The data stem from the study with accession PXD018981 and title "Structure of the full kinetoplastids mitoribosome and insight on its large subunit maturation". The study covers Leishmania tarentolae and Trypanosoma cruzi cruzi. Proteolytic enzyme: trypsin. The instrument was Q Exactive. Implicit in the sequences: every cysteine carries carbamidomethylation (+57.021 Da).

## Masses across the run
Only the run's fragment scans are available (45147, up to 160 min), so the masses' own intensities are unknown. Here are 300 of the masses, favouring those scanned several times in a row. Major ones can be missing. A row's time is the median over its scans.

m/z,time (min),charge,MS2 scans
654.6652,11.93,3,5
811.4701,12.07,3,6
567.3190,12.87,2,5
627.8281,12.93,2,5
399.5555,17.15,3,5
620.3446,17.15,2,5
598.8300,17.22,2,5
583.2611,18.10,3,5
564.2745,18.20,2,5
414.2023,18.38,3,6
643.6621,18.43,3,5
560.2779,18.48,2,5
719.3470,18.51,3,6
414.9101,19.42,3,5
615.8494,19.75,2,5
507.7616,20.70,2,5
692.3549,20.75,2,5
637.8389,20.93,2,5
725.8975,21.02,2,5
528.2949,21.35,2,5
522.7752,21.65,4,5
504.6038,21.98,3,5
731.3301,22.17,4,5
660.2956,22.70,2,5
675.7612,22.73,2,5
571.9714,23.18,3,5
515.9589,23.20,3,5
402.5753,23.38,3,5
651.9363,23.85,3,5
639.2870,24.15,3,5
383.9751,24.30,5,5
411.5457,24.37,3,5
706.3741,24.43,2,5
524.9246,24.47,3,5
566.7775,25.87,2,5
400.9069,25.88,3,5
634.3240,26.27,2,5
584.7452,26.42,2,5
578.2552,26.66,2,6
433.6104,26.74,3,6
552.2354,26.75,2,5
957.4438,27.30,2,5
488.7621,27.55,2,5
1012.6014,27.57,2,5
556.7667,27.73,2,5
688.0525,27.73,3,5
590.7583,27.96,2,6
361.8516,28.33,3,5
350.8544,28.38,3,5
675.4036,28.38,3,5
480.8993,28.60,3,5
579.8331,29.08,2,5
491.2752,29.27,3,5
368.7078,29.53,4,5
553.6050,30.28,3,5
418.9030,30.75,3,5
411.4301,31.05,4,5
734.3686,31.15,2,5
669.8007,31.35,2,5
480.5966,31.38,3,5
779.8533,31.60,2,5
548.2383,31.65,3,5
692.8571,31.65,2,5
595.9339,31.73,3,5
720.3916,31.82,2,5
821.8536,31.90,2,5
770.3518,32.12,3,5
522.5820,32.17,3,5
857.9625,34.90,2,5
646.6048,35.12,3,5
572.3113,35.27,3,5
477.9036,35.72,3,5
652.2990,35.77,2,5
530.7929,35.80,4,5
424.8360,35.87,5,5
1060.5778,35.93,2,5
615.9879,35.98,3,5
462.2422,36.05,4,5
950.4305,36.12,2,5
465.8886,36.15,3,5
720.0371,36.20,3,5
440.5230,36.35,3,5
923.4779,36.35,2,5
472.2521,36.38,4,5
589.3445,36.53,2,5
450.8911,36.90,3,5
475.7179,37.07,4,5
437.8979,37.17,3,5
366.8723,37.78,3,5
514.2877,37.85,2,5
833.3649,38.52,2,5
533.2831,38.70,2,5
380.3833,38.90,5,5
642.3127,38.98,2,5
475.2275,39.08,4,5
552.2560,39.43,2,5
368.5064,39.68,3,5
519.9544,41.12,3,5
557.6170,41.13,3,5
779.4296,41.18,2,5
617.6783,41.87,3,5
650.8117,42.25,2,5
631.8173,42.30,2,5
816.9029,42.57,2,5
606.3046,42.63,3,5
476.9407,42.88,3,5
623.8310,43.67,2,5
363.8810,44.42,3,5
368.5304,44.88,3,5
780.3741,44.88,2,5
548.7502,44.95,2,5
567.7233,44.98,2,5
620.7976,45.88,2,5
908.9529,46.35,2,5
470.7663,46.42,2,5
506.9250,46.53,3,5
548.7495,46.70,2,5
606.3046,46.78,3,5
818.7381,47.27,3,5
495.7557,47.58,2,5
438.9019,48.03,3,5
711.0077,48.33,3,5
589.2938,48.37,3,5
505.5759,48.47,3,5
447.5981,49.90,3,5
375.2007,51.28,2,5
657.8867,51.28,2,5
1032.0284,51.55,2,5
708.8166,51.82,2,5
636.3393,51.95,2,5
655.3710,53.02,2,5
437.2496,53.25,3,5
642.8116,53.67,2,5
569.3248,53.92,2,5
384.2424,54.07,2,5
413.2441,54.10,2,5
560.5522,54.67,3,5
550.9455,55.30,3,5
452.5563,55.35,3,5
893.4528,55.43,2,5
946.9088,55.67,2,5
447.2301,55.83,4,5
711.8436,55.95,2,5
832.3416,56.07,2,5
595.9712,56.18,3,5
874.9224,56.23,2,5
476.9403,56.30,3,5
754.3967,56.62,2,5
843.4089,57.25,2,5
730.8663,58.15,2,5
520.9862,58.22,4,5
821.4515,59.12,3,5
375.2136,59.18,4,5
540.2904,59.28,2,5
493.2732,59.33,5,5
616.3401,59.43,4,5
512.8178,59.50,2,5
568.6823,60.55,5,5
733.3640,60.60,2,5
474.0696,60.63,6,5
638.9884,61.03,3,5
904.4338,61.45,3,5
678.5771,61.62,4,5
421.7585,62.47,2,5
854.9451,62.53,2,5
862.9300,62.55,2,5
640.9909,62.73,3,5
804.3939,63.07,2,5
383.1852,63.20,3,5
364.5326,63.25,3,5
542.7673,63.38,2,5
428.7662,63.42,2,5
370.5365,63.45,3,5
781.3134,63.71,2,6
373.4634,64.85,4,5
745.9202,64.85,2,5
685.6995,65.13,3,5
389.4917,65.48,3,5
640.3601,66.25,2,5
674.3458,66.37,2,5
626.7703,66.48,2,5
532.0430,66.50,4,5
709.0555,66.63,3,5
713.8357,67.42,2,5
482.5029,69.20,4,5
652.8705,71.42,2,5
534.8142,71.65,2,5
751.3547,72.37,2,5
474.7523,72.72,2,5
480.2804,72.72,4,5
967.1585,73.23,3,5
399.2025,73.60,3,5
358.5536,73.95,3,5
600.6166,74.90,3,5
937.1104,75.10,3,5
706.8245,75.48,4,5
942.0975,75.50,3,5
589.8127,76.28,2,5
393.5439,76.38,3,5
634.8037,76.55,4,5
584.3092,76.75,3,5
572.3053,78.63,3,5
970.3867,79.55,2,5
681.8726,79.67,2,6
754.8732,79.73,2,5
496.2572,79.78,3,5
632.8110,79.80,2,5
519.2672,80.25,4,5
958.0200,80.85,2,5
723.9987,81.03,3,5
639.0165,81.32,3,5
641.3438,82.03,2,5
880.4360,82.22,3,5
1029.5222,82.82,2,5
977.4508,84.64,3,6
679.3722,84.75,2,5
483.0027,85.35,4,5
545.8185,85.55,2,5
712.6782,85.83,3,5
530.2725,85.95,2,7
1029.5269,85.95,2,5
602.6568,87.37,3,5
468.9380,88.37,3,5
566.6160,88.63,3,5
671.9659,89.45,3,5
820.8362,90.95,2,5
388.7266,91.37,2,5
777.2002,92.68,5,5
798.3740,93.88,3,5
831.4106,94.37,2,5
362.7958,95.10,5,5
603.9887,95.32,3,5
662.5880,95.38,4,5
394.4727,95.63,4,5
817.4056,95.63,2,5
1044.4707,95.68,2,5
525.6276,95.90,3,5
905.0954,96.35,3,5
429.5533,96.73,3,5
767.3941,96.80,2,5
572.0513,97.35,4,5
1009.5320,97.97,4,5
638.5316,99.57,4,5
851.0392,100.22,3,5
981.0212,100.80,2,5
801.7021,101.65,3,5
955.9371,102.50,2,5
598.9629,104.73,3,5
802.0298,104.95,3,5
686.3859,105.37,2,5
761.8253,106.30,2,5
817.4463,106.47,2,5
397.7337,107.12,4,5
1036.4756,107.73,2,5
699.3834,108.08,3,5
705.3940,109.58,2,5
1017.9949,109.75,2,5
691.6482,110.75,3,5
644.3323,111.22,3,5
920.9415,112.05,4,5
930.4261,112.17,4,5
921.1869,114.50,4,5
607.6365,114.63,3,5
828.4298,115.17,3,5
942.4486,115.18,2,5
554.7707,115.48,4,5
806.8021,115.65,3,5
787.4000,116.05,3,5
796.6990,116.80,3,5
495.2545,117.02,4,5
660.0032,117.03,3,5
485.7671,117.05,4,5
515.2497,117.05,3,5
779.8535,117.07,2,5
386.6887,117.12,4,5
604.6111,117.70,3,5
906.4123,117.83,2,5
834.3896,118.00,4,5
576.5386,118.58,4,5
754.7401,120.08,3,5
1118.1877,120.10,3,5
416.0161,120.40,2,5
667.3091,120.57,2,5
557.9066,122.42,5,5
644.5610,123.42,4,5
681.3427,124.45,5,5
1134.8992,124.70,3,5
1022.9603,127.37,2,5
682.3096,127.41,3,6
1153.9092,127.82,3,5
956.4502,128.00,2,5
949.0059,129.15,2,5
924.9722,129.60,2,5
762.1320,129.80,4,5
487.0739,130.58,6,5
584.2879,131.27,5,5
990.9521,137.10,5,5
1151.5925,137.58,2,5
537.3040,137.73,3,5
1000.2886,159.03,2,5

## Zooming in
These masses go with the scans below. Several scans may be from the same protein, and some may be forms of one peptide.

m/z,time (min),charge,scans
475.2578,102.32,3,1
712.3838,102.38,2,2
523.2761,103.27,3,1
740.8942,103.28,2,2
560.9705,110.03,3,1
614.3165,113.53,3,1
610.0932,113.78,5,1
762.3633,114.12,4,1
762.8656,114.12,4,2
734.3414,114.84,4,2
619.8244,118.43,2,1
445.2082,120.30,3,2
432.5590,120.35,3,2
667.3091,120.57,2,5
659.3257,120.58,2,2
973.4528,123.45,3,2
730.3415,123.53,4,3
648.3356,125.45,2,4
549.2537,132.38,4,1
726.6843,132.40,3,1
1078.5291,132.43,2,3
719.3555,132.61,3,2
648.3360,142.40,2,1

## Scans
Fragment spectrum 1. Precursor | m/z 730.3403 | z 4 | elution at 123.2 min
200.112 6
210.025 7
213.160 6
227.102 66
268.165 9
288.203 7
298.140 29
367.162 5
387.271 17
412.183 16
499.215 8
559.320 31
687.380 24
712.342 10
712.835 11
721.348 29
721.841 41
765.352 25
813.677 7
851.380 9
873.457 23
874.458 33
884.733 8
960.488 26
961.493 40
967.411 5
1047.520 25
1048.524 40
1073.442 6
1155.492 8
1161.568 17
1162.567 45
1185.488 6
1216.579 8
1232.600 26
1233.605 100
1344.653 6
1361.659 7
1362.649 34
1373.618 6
Matched peaks: {"b3+": 268.165, "b12-NH3++": 712.342, "y6+": 765.352, "y20+++": 813.677, "y21+++": 851.380, "y8+": 967.411, "y18-NH3++": 1073.442, "y19++": 1155.492, "y10+": 1185.488, "y23-H2O++": 1373.618}
ID: GPIVLEFDSYRYVGHSMSDPDSQYR [90%]

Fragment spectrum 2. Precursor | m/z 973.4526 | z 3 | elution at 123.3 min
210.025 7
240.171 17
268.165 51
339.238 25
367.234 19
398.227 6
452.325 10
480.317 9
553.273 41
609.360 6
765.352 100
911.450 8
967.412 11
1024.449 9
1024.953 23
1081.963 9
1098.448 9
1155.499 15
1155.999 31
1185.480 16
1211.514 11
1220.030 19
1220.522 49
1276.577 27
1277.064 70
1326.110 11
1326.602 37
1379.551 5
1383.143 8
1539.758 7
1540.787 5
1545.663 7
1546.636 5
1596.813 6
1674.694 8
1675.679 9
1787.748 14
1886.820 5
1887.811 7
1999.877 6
The same neutral mass as scan 1, in a different charge state and at about the same time. Recurring here: that scan's b3+, y6+, y8+, y10+ and y19++.
Matched peaks: {"a3+": 240.171, "b3+": 268.165, "a4+": 339.238, "b4+": 367.234, "a5+": 452.325, "b5+": 480.317, "y4+": 553.273, "b6+": 609.360, "y6+": 765.352, "y8+": 967.412, "y17++": 1024.449, "y18++": 1081.963, "y9+": 1098.448, "y19++": 1155.499, "y19++ isotope": 1155.999, "y10+": 1185.480, "y20-NH3++": 1211.514, "y20++": 1220.030, "y20++ isotope": 1220.522, "y21++": 1276.577, "y22++": 1326.110, "y12+": 1379.551, "b14+": 1596.813}
ID: GPIVLEFDSYRYVGHSMSDPDSQYR [99%]

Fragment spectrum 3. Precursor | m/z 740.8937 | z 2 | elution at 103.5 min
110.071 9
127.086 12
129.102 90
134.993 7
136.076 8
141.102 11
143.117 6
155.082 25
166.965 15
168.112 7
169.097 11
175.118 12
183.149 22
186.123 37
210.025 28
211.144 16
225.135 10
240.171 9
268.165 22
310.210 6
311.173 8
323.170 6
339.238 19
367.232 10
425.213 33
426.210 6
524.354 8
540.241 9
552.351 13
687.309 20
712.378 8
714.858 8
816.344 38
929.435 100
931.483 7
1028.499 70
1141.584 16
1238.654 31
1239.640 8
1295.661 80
Matched peaks: {"internal GP-CO": 127.086, "Y immonium": 136.076, "internal GP": 155.082, "b2-H2O+": 168.112, "b2-NH3+": 169.097, "y1+": 175.118, "internal PI-CO": 183.149, "b2+": 186.123, "internal PI": 211.144, "b3-H2O+": 225.135, "b6-NH3++": 268.165, "internal PIV": 310.210, "b4-NH3+": 323.170, "internal GPIV": 367.232, "y3+": 425.213, "a6+": 524.354, "y4+": 540.241, "b6+": 552.351, "y5+": 687.309, "y12++": 712.378, "y6+": 816.344, "y7+": 929.435, "y8+": 1028.499, "y9+": 1141.584, "y10+": 1238.654, "y11+": 1295.661}
ID: GKGPIVLEFDSYR [99%]

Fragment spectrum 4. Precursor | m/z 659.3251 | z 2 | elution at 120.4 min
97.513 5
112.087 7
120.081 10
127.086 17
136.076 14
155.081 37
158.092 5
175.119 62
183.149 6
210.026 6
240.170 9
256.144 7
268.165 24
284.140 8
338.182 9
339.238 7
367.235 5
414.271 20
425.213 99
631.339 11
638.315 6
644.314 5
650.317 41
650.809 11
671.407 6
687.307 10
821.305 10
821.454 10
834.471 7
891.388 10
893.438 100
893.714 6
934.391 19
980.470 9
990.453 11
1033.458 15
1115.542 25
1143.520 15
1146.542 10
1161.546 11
Relative to scan 3, the neutral mass is about 163.14 Da lighter. The peaks in common include that scan's y1+, y3+ and y5+.
Matched peaks: {"R-NH3 immonium": 112.087, "F immonium": 120.081, "a2+": 127.086, "Y immonium": 136.076, "b2+": 155.081, "y1-NH3+": 158.092, "y1+": 175.119, "a3+": 240.170, "b3+": 268.165, "y2+": 338.182, "a4+": 339.238, "b4+": 367.235, "y3+": 425.213, "b6+": 631.339, "p-H2O++": 650.317, "p-NH3++": 650.809, "y5+": 687.307, "y6-NH3+": 821.305, "b8+": 893.438, "y7-NH3+": 934.391, "b9+": 980.470, "y8-NH3+": 1033.458, "y9-NH3+": 1146.542}
ID: GPIVLEFDSYR and a sodium ion in place of a proton (+21.982 Da), position not fixed by the fragments [90%]

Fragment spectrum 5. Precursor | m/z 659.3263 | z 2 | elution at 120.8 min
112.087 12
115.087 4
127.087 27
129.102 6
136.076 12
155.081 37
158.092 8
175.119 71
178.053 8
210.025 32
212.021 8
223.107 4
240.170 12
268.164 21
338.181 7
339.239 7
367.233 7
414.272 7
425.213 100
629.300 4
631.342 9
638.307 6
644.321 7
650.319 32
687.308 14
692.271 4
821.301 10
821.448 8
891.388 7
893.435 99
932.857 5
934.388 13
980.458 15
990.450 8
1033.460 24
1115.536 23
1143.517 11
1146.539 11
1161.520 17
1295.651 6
Same precursor as scan 4 and at about the same time. The peaks in common include that scan's b4+, b6+, b8+, b9+, y1+, y2+, y3+ and y5+.
Matched peaks: {"R-NH3 immonium": 112.087, "a2+": 127.087, "Y immonium": 136.076, "b2+": 155.081, "y1-NH3+": 158.092, "y1+": 175.119, "a3+": 240.170, "b3+": 268.164, "y2+": 338.181, "a4+": 339.239, "b4+": 367.233, "y3+": 425.213, "b6+": 631.342, "p-H2O++": 650.319, "y5+": 687.308, "y6-NH3+": 821.301, "b8+": 893.435, "y7-NH3+": 934.388, "b9+": 980.458, "y8-NH3+": 1033.460, "y9-NH3+": 1146.539}
ID: GPIVLEFDSYR with a sodium ion in place of a proton (+21.982 Da); the site is not settled [90%]

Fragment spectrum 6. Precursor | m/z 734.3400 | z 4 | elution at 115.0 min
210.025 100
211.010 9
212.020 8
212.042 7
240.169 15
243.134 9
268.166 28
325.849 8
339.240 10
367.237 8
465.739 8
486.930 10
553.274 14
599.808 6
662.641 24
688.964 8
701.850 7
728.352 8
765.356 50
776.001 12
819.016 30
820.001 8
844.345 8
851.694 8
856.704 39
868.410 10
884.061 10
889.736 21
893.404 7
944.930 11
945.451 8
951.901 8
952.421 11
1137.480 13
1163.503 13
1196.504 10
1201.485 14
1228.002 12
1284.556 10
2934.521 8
Against scan 2, this peptide measures about 15.99 Da heavier. Recurring here: that scan's b3+, b4+, y4+ and y6+. Shifted by that mass, divided by the ion's charge: scan 2's y10+ to 1201.485, y19++ to 1163.503, y20++ to 1228.002, y21++ to 1284.556.
Matched peaks: {"a3+": 240.169, "internal LE": 243.134, "b3+": 268.166, "a4+": 339.240, "b4+": 367.237, "y4+": 553.274, "y6+": 765.356, "y19+++": 776.001, "y20+++": 819.016, "y21+++": 856.704, "y22+++": 889.736, "y10-CH4SO+": 1137.480, "y19++": 1163.503, "y10+": 1201.485, "y20++": 1228.002, "y21++": 1284.556}
ID: GPIVLEFDSYRYVGHSM(+15.99)SDPDSQYR [90%]

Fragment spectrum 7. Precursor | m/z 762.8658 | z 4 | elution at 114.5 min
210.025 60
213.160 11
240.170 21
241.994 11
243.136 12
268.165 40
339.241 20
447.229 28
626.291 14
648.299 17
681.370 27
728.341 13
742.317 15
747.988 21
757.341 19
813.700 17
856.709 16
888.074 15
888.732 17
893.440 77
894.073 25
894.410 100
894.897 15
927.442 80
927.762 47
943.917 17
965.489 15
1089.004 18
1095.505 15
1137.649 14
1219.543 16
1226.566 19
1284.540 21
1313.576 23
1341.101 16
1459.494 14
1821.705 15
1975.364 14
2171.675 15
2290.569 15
Matched peaks: {"a3+": 240.170, "b3+": 268.165, "y7++": 447.229, "y5+": 681.370, "y7+": 893.440, "y22+++": 894.073, "y22+++ isotope": 894.410, "y9+": 1095.505, "y20++": 1219.543, "y11+": 1313.576}
ID: GPIVLEFDSYRYVGHSMSDPDSQYRK selected as M+2 [90%]

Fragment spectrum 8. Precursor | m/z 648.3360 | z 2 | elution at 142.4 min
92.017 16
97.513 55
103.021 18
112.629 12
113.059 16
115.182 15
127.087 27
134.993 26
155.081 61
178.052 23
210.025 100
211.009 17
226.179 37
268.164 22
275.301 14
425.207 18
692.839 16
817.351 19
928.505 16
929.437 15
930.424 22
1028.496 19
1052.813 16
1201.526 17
Against scan 4, the neutral mass is about 21.98 Da lighter. The peaks in common include scan 4's b2+, b3+ and y3+.
Matched peaks: {"a2+": 127.087, "b2+": 155.081, "b3+": 268.164, "y3+": 425.207, "y7+": 929.437, "y8+": 1028.496}
ID: GPIVLEFDSYR [90%]

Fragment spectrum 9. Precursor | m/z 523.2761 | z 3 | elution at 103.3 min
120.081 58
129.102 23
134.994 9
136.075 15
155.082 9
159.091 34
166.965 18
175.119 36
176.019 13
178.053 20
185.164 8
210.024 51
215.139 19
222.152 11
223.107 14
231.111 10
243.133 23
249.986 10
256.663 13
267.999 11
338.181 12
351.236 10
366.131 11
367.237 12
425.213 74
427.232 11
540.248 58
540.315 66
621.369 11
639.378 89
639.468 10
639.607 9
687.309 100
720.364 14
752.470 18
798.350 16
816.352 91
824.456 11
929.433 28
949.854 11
Relative to scan 3, this peptide measures about 87.03 Da heavier. Shared peaks include that scan's y1+, y3+, y4+, y5+, y6+ and y7+. Moved by the same mass: that scan's b6+ to 639.378 (b7+ here).
Matched peaks: {"F immonium": 120.081, "Y immonium": 136.075, "internal GP": 155.082, "y1+": 175.119, "internal LE-CO": 215.139, "internal LE": 243.133, "y2+": 338.181, "internal DSY": 366.131, "y3+": 425.213, "b5+": 427.232, "y4+": 540.248, "b6+": 540.315, "b7-H2O+": 621.369, "b7+": 639.378, "y5+": 687.309, "b8+": 752.470, "y6-H2O+": 798.350, "y6+": 816.352, "y7+": 929.433}
ID: SGKGPIVLEFDSYR [99%]

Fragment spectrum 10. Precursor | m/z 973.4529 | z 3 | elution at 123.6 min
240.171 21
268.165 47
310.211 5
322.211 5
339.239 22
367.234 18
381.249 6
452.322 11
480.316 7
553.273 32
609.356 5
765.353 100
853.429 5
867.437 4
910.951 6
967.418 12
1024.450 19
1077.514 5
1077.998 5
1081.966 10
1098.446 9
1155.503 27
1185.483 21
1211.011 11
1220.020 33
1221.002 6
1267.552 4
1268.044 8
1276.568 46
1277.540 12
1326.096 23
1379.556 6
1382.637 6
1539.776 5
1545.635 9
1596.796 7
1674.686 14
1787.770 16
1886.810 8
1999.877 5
The same precursor as scan 2 and at about the same time. Recurring here: scan 2's y10+, y12+, y17++, y18++, y19++, y20++, y21++ and y22++.
Matched peaks: {"a3+": 240.171, "b3+": 268.165, "internal PIV": 310.211, "a4+": 339.239, "b4+": 367.234, "a5+": 452.322, "b5+": 480.316, "y4+": 553.273, "b6+": 609.356, "y6+": 765.353, "b15++": 867.437, "b16++": 910.951, "y8+": 967.418, "y17++": 1024.450, "b19++": 1077.514, "y18++": 1081.966, "y9+": 1098.446, "y19++": 1155.503, "y10+": 1185.483, "y20-H2O++": 1211.011, "y20++": 1220.020, "y21-H2O++": 1267.552, "y21-NH3++": 1268.044, "y21++": 1276.568, "y22++": 1326.096, "y12+": 1379.556, "y23++": 1382.637, "b13+": 1539.776, "b14+": 1596.796}
ID: GPIVLEFDSYRYVGHSMSDPDSQYR [99%]

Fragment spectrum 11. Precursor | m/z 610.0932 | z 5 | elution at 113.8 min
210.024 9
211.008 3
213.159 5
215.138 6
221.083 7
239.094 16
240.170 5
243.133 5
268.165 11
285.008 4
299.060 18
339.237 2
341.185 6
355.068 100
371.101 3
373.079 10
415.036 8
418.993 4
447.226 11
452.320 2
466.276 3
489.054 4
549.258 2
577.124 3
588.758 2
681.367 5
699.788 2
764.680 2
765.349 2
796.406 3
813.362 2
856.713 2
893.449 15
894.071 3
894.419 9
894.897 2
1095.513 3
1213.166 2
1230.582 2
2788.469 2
Relative to scan 10, this peptide measures about 128.09 Da heavier. Shared peaks include that scan's b3+. Moved by the same mass: that scan's y4+ to 681.367 (y5+ here), y6+ to 893.449 (y7+ here), y8+ to 1095.513 (y9+ here).
Matched peaks: {"a3+": 240.170, "b3+": 268.165, "y5++": 341.185, "y7++": 447.226, "y3+": 466.276, "y5+": 681.367, "y20+++": 813.362, "y7+": 893.449, "y22+++": 894.071, "y9+": 1095.513}
ID: GPIVLEFDSYRYVGHSMSDPDSQYRK [90%]

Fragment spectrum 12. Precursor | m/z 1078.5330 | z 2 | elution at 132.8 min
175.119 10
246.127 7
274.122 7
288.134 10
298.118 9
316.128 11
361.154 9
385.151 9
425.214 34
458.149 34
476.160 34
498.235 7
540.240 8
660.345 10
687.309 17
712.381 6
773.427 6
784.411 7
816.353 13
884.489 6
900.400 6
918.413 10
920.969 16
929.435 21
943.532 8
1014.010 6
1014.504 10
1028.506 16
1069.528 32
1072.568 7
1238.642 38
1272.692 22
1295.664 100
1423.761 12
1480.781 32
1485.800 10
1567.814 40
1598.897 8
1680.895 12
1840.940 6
Compared with scan 9, this peptide measures about 588.24 Da heavier. Recurring here: that scan's y1+, y3+, y4+, y5+, y6+ and y7+.
Matched peaks: {"y1+": 175.119, "internal CL-CO": 246.127, "internal CL": 274.122, "a2+": 288.134, "b2-H2O+": 298.118, "b2+": 316.128, "internal CLS": 361.154, "y3+": 425.214, "b3-H2O+": 458.149, "b3+": 476.160, "y4+": 540.240, "y5+": 687.309, "y12++": 712.381, "y14++": 784.411, "y6+": 816.353, "b8-H2O+": 900.400, "b8+": 918.413, "y16++": 920.969, "y7+": 929.435, "y17++": 1014.010, "y17++ isotope": 1014.504, "y8+": 1028.506, "p-H2O++": 1069.528, "y10+": 1238.642, "y11+": 1295.664, "y12+": 1423.761, "y13+": 1480.781, "y14+": 1567.814, "y15+": 1680.895, "y16+": 1840.940}
ID: EWCLSGKGPIVLEFDSYR [99%]
Probably co-isolated: KTAQELNVSLEGIIGTGGGVGR [z=2] - y8+ 660.345, y9+ 773.427, b8+ 884.489, y11+ 943.532, y12+ 1072.568, y14+ 1272.692, y16+ 1485.800, y17+ 1598.897

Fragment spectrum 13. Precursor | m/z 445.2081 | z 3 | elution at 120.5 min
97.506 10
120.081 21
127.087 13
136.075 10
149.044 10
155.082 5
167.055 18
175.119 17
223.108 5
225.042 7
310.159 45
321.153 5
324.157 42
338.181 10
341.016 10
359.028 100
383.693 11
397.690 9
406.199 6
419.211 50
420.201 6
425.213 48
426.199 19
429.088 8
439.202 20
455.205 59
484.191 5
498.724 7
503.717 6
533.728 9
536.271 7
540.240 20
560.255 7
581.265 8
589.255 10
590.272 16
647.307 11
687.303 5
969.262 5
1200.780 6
Compared with scan 5, the neutral mass is about 15.96 Da heavier. Shared peaks include that scan's b2+, y1+, y2+, y3+ and y5+. Shifted by that mass: that scan's b6+ to 647.307.
Matched peaks: {"F immonium": 120.081, "a2+": 127.087, "Y immonium": 136.075, "b2+": 155.082, "y1+": 175.119, "y2-NH3+": 321.153, "y2+": 338.181, "y3+": 425.213, "y10+++": 426.199, "p-H2O+++": 439.202, "y7++": 484.191, "y8++": 533.728, "y4+": 540.240, "y9-H2O++": 581.265, "y9++": 590.272, "b6+": 647.307, "y5+": 687.303}
ID: GPIVLEFDSYR with a calcium ion in place of two protons (+37.947 Da) (unlocalised) [90%]

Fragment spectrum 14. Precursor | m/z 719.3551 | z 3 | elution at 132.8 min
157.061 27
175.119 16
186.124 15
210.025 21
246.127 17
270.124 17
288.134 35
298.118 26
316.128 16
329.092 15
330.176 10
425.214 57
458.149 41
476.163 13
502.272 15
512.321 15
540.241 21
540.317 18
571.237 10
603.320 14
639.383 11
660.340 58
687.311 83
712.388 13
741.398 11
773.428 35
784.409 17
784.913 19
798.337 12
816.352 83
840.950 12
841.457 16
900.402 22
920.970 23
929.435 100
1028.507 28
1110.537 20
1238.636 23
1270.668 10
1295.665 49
The same neutral mass as scan 12, at another charge and at about the same time. Recurring here: scan 12's y6+, y7+, y8+, y10+, y11+, y12++, y14++ and y16++.
Matched peaks: {"y1+": 175.119, "internal GK": 186.124, "a2+": 288.134, "b2-H2O+": 298.118, "b2+": 316.128, "internal SGKG": 330.176, "y3+": 425.214, "b3-H2O+": 458.149, "b3+": 476.163, "y4+": 540.241, "b4-H2O+": 571.237, "y5+": 687.311, "y12++": 712.388, "y14++": 784.409, "y14++ isotope": 784.913, "y6-H2O+": 798.337, "y6+": 816.352, "y15++": 840.950, "y15++ isotope": 841.457, "b8-H2O+": 900.402, "y16++": 920.970, "y7+": 929.435, "y8+": 1028.507, "b10-H2O+": 1110.537, "y10+": 1238.636, "y11+": 1295.665}
ID: EWCLSGKGPIVLEFDSYR [99%]
Probably co-isolated: KTAQELNVSLEGIIGTGGGVGR [z=3] - y6+ 502.272, y7+ 603.320, y8+ 660.340, y9+ 773.428, b12+ 1270.668

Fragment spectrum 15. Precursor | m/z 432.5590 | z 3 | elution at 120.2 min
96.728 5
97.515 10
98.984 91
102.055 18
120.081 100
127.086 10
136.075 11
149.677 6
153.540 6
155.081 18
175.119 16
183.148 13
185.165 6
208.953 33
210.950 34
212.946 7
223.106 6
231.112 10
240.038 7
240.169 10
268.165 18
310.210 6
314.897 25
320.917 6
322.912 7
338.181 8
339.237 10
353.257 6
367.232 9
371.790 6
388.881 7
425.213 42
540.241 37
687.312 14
Same neutral mass as scan 8, in a different charge state, but 22 min earlier. Shared peaks include scan 8's b2+, b3+ and y3+.
Matched peaks: {"E immonium": 102.055, "F immonium": 120.081, "a2+": 127.086, "Y immonium": 136.075, "b2+": 155.081, "y1+": 175.119, "a3+": 240.169, "b3+": 268.165, "internal PIV": 310.210, "y2+": 338.181, "a4+": 339.237, "b4+": 367.232, "y3+": 425.213, "y4+": 540.241, "y5+": 687.312}
ID: GPIVLEFDSYR [99%]

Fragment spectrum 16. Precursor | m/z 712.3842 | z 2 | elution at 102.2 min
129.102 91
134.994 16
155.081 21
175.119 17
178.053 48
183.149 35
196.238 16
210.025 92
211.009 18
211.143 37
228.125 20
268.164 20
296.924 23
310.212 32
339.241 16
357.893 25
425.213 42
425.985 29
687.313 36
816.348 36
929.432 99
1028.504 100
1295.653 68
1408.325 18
Compared with scan 3, the neutral mass is about 57.02 Da lighter. Shared peaks include scan 3's y1+, y3+, y5+, y6+, y7+, y8+ and y11+.
Matched peaks: {"internal GP": 155.081, "y1+": 175.119, "internal PI-CO": 183.149, "internal PI": 211.143, "internal GPI": 268.164, "internal PIV": 310.212, "y3+": 425.213, "y5+": 687.313, "y6+": 816.348, "y7+": 929.432, "y8+": 1028.504, "y11+": 1295.653}
ID: KGPIVLEFDSYR [99%]

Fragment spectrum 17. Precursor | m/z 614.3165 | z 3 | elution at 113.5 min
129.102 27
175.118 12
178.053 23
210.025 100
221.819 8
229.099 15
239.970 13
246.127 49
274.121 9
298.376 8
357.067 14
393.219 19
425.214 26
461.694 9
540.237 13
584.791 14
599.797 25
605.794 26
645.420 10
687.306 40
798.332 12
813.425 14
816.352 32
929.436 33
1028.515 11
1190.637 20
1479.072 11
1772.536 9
Against scan 9, the neutral mass is about 273.12 Da heavier. Shared peaks include that scan's y1+, y3+, y4+, y5+, y6+ and y7+. Shifted by that mass: scan 9's b6+ to 813.425 (b8+ here).
Matched peaks: {"y1+": 175.118, "a2+": 246.127, "b2+": 274.121, "y3+": 425.214, "y4+": 540.237, "y5+": 687.306, "y6-H2O+": 798.332, "b8+": 813.425, "y6+": 816.352, "y7+": 929.436, "y8+": 1028.515}
ID: CLSGKGPIVLEFDSYR [99%]

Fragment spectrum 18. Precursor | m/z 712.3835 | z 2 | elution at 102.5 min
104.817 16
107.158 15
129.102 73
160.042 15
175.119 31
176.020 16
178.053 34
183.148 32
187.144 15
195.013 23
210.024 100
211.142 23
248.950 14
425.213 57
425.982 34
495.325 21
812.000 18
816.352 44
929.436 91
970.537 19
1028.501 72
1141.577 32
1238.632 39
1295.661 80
The same precursor as scan 16 and at about the same time. Shared peaks include that scan's y1+, y3+, y6+, y7+, y8+ and y11+.
Matched peaks: {"y1+": 175.119, "internal PI-CO": 183.148, "internal PI": 211.142, "y3+": 425.213, "b5+": 495.325, "y6+": 816.352, "y7+": 929.436, "y8+": 1028.501, "y9+": 1141.577, "y10+": 1238.632, "y11+": 1295.661}
ID: KGPIVLEFDSYR [99%]

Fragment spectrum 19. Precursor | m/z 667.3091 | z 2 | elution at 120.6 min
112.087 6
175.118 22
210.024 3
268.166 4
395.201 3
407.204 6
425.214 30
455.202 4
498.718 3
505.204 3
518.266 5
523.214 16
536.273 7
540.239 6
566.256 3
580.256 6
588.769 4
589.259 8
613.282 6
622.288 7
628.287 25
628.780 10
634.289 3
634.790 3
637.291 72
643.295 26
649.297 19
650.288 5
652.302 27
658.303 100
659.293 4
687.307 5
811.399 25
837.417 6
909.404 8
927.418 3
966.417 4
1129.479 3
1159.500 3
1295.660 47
The same neutral mass as scan 13, at another charge and at about the same time. Recurring here: scan 13's y1+, y3+, y4+ and y5+.
Matched peaks: {"R-NH3 immonium": 112.087, "y1+": 175.118, "b3+": 268.166, "y3-H2O+": 407.204, "y3+": 425.214, "y4-NH3+": 523.214, "y4+": 540.239, "p-H2O++": 658.303, "y5+": 687.307, "b8+": 909.404, "b10+": 1159.500}
ID: GPIVLEFDSYR + a calcium ion in place of two protons (+37.947 Da) (site open) [90%]

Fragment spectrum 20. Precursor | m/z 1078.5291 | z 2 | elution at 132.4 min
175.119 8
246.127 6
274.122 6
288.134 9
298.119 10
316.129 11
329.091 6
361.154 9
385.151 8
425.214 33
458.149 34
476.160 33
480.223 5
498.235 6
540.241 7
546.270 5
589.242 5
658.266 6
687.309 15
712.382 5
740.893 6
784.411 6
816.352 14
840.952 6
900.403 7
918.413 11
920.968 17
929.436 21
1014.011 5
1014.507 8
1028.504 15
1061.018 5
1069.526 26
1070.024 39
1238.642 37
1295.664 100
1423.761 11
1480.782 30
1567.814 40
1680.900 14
Same neutral mass as scan 14, at another charge and at about the same time. Recurring here: that scan's y7+, y8+, y10+, y11+, y12++, y14++, y15++ and y16++.
Matched peaks: {"y1+": 175.119, "internal CL-CO": 246.127, "internal CL": 274.122, "a2+": 288.134, "b2-H2O+": 298.119, "b2+": 316.129, "internal CLS": 361.154, "y3+": 425.214, "b3-H2O+": 458.149, "b3+": 476.160, "y4+": 540.241, "b4+": 589.242, "b5-H2O+": 658.266, "y5+": 687.309, "y12++": 712.382, "y13++": 740.893, "y14++": 784.411, "y6+": 816.352, "y15++": 840.952, "b8-H2O+": 900.403, "b8+": 918.413, "y16++": 920.968, "y7+": 929.436, "y17++": 1014.011, "y17++ isotope": 1014.507, "y8+": 1028.504, "p-H2O++": 1069.526, "p-NH3++": 1070.024, "y10+": 1238.642, "y11+": 1295.664, "y12+": 1423.761, "y13+": 1480.782, "y14+": 1567.814, "y15+": 1680.900}
ID: EWCLSGKGPIVLEFDSYR [99%]

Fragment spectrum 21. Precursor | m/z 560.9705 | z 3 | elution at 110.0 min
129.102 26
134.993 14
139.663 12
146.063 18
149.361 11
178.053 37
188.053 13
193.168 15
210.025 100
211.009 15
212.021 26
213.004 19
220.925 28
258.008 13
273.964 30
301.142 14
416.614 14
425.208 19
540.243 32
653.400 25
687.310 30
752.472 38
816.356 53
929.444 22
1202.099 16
Relative to scan 9, the neutral mass is about 113.08 Da heavier. The peaks in common include that scan's y4+, y5+, y6+ and y7+. Moved by the same mass: that scan's b6+ to 653.400 (b7+ here), b7+ to 752.472 (b8+ here).
Matched peaks: {"y4+": 540.243, "b7+": 653.400, "y5+": 687.310, "b8+": 752.472, "y6+": 816.356, "y7+": 929.444}
ID: LSGKGPIVLEFDSYR [90%]

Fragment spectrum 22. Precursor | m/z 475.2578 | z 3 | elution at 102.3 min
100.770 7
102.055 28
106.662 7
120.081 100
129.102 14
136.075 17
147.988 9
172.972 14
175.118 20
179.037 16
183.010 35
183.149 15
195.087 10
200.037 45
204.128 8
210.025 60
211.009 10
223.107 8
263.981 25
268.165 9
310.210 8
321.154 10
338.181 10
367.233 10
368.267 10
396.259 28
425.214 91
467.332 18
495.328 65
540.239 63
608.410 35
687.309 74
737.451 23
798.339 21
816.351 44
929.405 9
The same neutral mass as scan 18, at another charge and at about the same time. The peaks in common include that scan's b5+, y1+, y3+ and y6+.
Matched peaks: {"E immonium": 102.055, "F immonium": 120.081, "Y immonium": 136.075, "y1+": 175.118, "internal GPI": 268.165, "internal PIV": 310.210, "y2-NH3+": 321.154, "y2+": 338.181, "internal GPIV": 367.233, "a4+": 368.267, "b4+": 396.259, "y3+": 425.214, "a5+": 467.332, "b5+": 495.328, "y4+": 540.239, "b6+": 608.410, "y5+": 687.309, "b7+": 737.451, "y6-H2O+": 798.339, "y6+": 816.351}
ID: KGPIVLEFDSYR [99%]

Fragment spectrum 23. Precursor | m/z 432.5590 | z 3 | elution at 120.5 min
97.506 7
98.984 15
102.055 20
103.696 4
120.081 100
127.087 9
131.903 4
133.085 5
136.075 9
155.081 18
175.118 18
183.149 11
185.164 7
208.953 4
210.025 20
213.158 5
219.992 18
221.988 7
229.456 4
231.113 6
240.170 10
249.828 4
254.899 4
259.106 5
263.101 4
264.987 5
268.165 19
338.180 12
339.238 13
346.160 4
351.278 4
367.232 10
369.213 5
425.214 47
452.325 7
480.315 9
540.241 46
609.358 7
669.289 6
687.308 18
Same precursor as scan 15 and at about the same time. Recurring here: scan 15's b2+, b3+, b4+, y1+, y2+, y3+, y4+ and y5+.
Matched peaks: {"E immonium": 102.055, "F immonium": 120.081, "a2+": 127.087, "Y immonium": 136.075, "b2+": 155.081, "y1+": 175.118, "internal IV-CO": 185.164, "internal IV": 213.158, "a3+": 240.170, "internal FD": 263.101, "b3+": 268.165, "y2+": 338.180, "a4+": 339.238, "b4+": 367.232, "y3+": 425.214, "a5+": 452.325, "b5+": 480.315, "y4+": 540.241, "b6+": 609.358, "y5+": 687.308}
ID: GPIVLEFDSYR [99%]

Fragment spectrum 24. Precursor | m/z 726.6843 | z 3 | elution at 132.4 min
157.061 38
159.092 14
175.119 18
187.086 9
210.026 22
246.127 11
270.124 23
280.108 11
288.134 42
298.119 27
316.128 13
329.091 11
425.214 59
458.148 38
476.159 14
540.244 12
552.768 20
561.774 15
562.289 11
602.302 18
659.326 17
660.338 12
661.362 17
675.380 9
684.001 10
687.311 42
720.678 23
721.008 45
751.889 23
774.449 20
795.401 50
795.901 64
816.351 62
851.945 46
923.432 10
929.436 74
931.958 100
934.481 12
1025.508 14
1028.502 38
Matched peaks: no ion series assigned
ID: no reliable match

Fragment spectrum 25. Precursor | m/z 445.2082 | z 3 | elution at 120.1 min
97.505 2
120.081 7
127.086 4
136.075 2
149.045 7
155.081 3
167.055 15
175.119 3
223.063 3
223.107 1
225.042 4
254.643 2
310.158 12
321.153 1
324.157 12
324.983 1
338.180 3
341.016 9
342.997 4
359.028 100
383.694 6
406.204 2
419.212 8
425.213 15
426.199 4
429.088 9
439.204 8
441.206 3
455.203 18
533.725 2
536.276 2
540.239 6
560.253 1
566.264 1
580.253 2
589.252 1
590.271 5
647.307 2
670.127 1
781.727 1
Same precursor as scan 13 and at about the same time. Recurring here: scan 13's b6+, y1+, y2+, y3+, y4+, y8++, y9++ and y10+++.
Matched peaks: {"F immonium": 120.081, "a2+": 127.086, "Y immonium": 136.075, "b2+": 155.081, "y1+": 175.119, "y2-NH3+": 321.153, "y2+": 338.180, "y3+": 425.213, "y10+++": 426.199, "p-H2O+++": 439.204, "y8++": 533.725, "y4+": 540.239, "y9++": 590.271, "b6+": 647.307}
ID: GPIVLEFDSYR with a calcium ion in place of two protons (+37.947 Da) (unlocalised) [90%]

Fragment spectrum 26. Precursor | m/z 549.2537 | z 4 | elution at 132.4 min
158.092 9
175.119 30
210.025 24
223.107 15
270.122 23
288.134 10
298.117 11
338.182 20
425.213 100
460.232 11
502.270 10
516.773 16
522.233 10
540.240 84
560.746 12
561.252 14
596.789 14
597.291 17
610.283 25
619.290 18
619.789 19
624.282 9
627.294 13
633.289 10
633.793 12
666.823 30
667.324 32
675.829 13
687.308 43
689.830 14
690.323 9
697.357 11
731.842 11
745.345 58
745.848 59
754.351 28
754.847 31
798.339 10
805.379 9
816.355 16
Matched peaks: {"y1-NH3+": 158.092, "y1+": 175.119, "y2+": 338.182, "y3+": 425.213, "y4-H2O+": 522.233, "y4+": 540.240, "b11-H2O++": 624.282, "b11++": 633.289, "b11++ isotope": 633.793, "y5+": 687.308, "b12++": 689.830, "b13-H2O++": 745.345, "b13-NH3++": 745.848, "b13++": 754.351, "b13++ isotope": 754.847, "y6-H2O+": 798.339, "y6+": 816.355}
ID: EWCLSGKGPIVLEFDSYR + a calcium ion in place of two protons (+37.947 Da) (site open) [40%]

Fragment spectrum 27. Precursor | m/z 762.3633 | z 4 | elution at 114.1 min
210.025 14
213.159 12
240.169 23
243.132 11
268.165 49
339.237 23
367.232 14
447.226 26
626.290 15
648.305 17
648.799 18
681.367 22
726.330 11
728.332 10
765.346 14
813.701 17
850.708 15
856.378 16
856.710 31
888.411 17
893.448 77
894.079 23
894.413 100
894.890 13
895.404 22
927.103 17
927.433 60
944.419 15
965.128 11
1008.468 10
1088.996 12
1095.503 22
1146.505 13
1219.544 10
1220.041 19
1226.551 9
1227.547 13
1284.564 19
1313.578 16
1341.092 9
The same neutral mass as scan 11, in a different charge state and at about the same time. Shared peaks include that scan's b3+, y5+, y7+, y7++, y9+ and y22+++.
Matched peaks: {"a3+": 240.169, "b3+": 268.165, "a4+": 339.237, "b4+": 367.232, "y7++": 447.226, "y5+": 681.367, "y21+++": 856.378, "y21+++ isotope": 856.710, "y7+": 893.448, "y22+++": 894.079, "y23+++": 927.103, "y8+": 1008.468, "y9+": 1095.503, "y20++": 1219.544, "y20++ isotope": 1220.041, "y10+": 1226.551, "y10+ isotope": 1227.547, "y11+": 1313.578}
ID: GPIVLEFDSYRYVGHSMSDPDSQYRK [90%]

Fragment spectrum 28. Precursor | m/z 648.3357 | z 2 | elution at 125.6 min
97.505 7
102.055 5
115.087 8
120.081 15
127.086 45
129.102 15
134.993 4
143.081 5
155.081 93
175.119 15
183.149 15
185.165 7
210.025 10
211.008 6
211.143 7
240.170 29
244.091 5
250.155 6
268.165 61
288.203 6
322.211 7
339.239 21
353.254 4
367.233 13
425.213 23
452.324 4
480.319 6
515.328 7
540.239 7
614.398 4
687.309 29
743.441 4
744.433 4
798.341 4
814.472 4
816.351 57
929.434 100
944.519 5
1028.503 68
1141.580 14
The same precursor as scan 8, but 17 min earlier. The peaks in common include scan 8's b2+, b3+, y3+, y7+ and y8+.
Matched peaks: {"E immonium": 102.055, "F immonium": 120.081, "a2+": 127.086, "b2+": 155.081, "y1+": 175.119, "internal PI-CO": 183.149, "internal PI": 211.143, "a3+": 240.170, "b3-H2O+": 250.155, "b3+": 268.165, "a4+": 339.239, "b4+": 367.233, "y3+": 425.213, "a5+": 452.324, "b5+": 480.319, "y4+": 540.239, "y5+": 687.309, "y6-H2O+": 798.341, "y6+": 816.351, "y7+": 929.434, "y8+": 1028.503, "y9+": 1141.580}
ID: GPIVLEFDSYR [99%]

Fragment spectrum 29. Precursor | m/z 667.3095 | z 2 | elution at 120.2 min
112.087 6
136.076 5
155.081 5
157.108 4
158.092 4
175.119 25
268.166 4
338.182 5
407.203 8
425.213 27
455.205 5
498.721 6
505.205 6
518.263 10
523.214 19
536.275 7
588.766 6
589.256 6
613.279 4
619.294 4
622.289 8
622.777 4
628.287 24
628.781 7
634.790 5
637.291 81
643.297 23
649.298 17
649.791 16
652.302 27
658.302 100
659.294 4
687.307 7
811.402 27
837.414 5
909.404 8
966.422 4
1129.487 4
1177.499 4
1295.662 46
The same precursor as scan 19 and at about the same time. The peaks in common include that scan's b3+, b8+, y1+, y3+ and y5+.
Matched peaks: {"R-NH3 immonium": 112.087, "Y immonium": 136.076, "b2+": 155.081, "y1-H2O+": 157.108, "y1-NH3+": 158.092, "y1+": 175.119, "b3+": 268.166, "y2+": 338.182, "y3-H2O+": 407.203, "y3+": 425.213, "y4-NH3+": 523.214, "p-H2O++": 658.302, "y5+": 687.307, "b8+": 909.404}
ID: GPIVLEFDSYR and a calcium ion in place of two protons (+37.947 Da), position not fixed by the fragments [90%]

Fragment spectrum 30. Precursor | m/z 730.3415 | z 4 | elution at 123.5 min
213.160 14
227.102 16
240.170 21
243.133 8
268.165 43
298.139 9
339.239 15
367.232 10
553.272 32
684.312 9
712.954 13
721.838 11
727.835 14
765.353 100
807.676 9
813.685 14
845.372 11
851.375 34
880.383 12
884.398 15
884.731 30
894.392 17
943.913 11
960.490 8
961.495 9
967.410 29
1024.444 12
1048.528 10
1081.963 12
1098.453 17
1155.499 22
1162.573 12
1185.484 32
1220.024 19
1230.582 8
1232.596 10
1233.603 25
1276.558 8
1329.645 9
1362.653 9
Same neutral mass as scan 10, in a different charge state and at about the same time. Shared peaks include scan 10's y8+, y9+, y10+, y17++, y18++, y19++, y20++ and y21++.
Matched peaks: {"internal IV": 213.160, "a3+": 240.170, "internal LE": 243.133, "b3+": 268.165, "a4+": 339.239, "b4+": 367.232, "y4+": 553.272, "y6+": 765.353, "y20+++": 813.685, "y21+++": 851.375, "y7+": 880.383, "y22+++": 884.398, "y22+++ isotope": 884.731, "y8+": 967.410, "y17++": 1024.444, "y18++": 1081.963, "y9+": 1098.453, "y19++": 1155.499, "y10+": 1185.484, "y20++": 1220.024, "y21++": 1276.558}
ID: GPIVLEFDSYRYVGHSMSDPDSQYR [99%]

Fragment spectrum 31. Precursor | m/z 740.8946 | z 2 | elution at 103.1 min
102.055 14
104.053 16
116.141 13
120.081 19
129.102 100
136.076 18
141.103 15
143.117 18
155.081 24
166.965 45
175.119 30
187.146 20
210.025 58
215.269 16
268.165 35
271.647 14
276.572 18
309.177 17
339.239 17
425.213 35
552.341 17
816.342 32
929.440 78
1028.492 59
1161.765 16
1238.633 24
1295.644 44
Same precursor as scan 3 and at about the same time. The peaks in common include that scan's b6+, y1+, y3+, y6+, y7+, y8+, y10+ and y11+.
Matched peaks: {"E immonium": 102.055, "F immonium": 120.081, "Y immonium": 136.076, "internal GP": 155.081, "y1+": 175.119, "b6-NH3++": 268.165, "y3+": 425.213, "b6+": 552.341, "y6+": 816.342, "y7+": 929.440, "y8+": 1028.492, "y10+": 1238.633, "y11+": 1295.644}
ID: GKGPIVLEFDSYR [99%]

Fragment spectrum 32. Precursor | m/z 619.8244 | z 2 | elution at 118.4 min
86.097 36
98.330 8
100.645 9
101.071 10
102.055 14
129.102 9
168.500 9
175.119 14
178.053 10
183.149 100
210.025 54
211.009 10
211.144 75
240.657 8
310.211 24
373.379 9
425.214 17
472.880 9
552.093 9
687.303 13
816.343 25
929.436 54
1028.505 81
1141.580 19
Relative to scan 15, the neutral mass is about 57.02 Da lighter. The peaks in common include that scan's y1+, y3+ and y5+. Moved by the same mass: that scan's b3+ to 211.144 (b2+ here), b4+ to 310.211 (b3+ here).
Matched peaks: {"L/I immonium": 86.097, "E immonium": 102.055, "y1+": 175.119, "a2+": 183.149, "b2+": 211.144, "b3+": 310.211, "y3+": 425.214, "y5+": 687.303, "y6+": 816.343, "y7+": 929.436, "y8+": 1028.505, "y9+": 1141.580}
ID: PIVLEFDSYR [99%]

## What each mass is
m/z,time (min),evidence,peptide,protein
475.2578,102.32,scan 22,KGPIVLEFDSYR,Pyruvate dehydrogenase E1 component subunit alpha (O96865)
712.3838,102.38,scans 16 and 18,KGPIVLEFDSYR,Pyruvate dehydrogenase E1 component subunit alpha (O96865)
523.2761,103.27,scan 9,SGKGPIVLEFDSYR,Pyruvate dehydrogenase E1 component subunit alpha (O96865)
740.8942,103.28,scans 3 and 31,GKGPIVLEFDSYR,Pyruvate dehydrogenase E1 component subunit alpha (O96865)
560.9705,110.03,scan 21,LSGKGPIVLEFDSYR,Pyruvate dehydrogenase E1 component subunit alpha (O96865)
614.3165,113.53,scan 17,CLSGKGPIVLEFDSYR,Pyruvate dehydrogenase E1 component subunit alpha (O96865)
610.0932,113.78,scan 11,GPIVLEFDSYRYVGHSMSDPDSQYRK,Pyruvate dehydrogenase E1 component subunit alpha (O96865)
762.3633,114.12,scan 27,GPIVLEFDSYRYVGHSMSDPDSQYRK,Pyruvate dehydrogenase E1 component subunit alpha (O96865)
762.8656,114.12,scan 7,GPIVLEFDSYRYVGHSMSDPDSQYRK selected as M+2,Pyruvate dehydrogenase E1 component subunit alpha (O96865)
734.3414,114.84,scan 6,GPIVLEFDSYRYVGHSM(+15.99)SDPDSQYR,Pyruvate dehydrogenase E1 component subunit alpha (O96865)
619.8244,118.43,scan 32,PIVLEFDSYR,Pyruvate dehydrogenase E1 component subunit alpha (O96865)
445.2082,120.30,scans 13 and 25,"GPIVLEFDSYR, carrying a calcium ion in place of two protons (+37.947 Da) at an undetermined site",Pyruvate dehydrogenase E1 component subunit alpha (O96865)
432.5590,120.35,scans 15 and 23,GPIVLEFDSYR,Pyruvate dehydrogenase E1 component subunit alpha (O96865)
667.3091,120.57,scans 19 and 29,"GPIVLEFDSYR and a calcium ion in place of two protons (+37.947 Da), position not fixed by the fragments",Pyruvate dehydrogenase E1 component subunit alpha (O96865)
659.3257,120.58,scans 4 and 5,GPIVLEFDSYR with a sodium ion in place of a proton (+21.982 Da); the site is not settled,Pyruvate dehydrogenase E1 component subunit alpha (O96865)
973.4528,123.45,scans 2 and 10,GPIVLEFDSYRYVGHSMSDPDSQYR,Pyruvate dehydrogenase E1 component subunit alpha (O96865)
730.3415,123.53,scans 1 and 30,GPIVLEFDSYRYVGHSMSDPDSQYR,Pyruvate dehydrogenase E1 component subunit alpha (O96865)
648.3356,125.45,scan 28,GPIVLEFDSYR,Pyruvate dehydrogenase E1 component subunit alpha (O96865)
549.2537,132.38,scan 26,EWCLSGKGPIVLEFDSYR + a calcium ion in place of two protons (+37.947 Da) (site open) (only a guess),"Pyruvate dehydrogenase E1 component subunit alpha (O96865), if the peptide is right"
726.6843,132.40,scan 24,not assigned,-
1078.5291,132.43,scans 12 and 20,EWCLSGKGPIVLEFDSYR,Pyruvate dehydrogenase E1 component subunit alpha (O96865)
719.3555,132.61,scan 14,EWCLSGKGPIVLEFDSYR,Pyruvate dehydrogenase E1 component subunit alpha (O96865)
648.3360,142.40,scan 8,GPIVLEFDSYR,Pyruvate dehydrogenase E1 component subunit alpha (O96865)

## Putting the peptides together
- Scans 1, 2, 3, 4, 5, 6, 7, 8, 9, 10, 11, 12, 13, 14, 15, 16, 17, 18, 19, 20, 21, 22, 23, 25, 27, 28, 29, 30, 31 and 32: 10 peptides of Pyruvate dehydrogenase E1 component subunit alpha (C3747_2g671, O96865, Trypanosoma cruzi). These scans cover residues 262-294 of its 378 residues. Scan 26 may belong here too.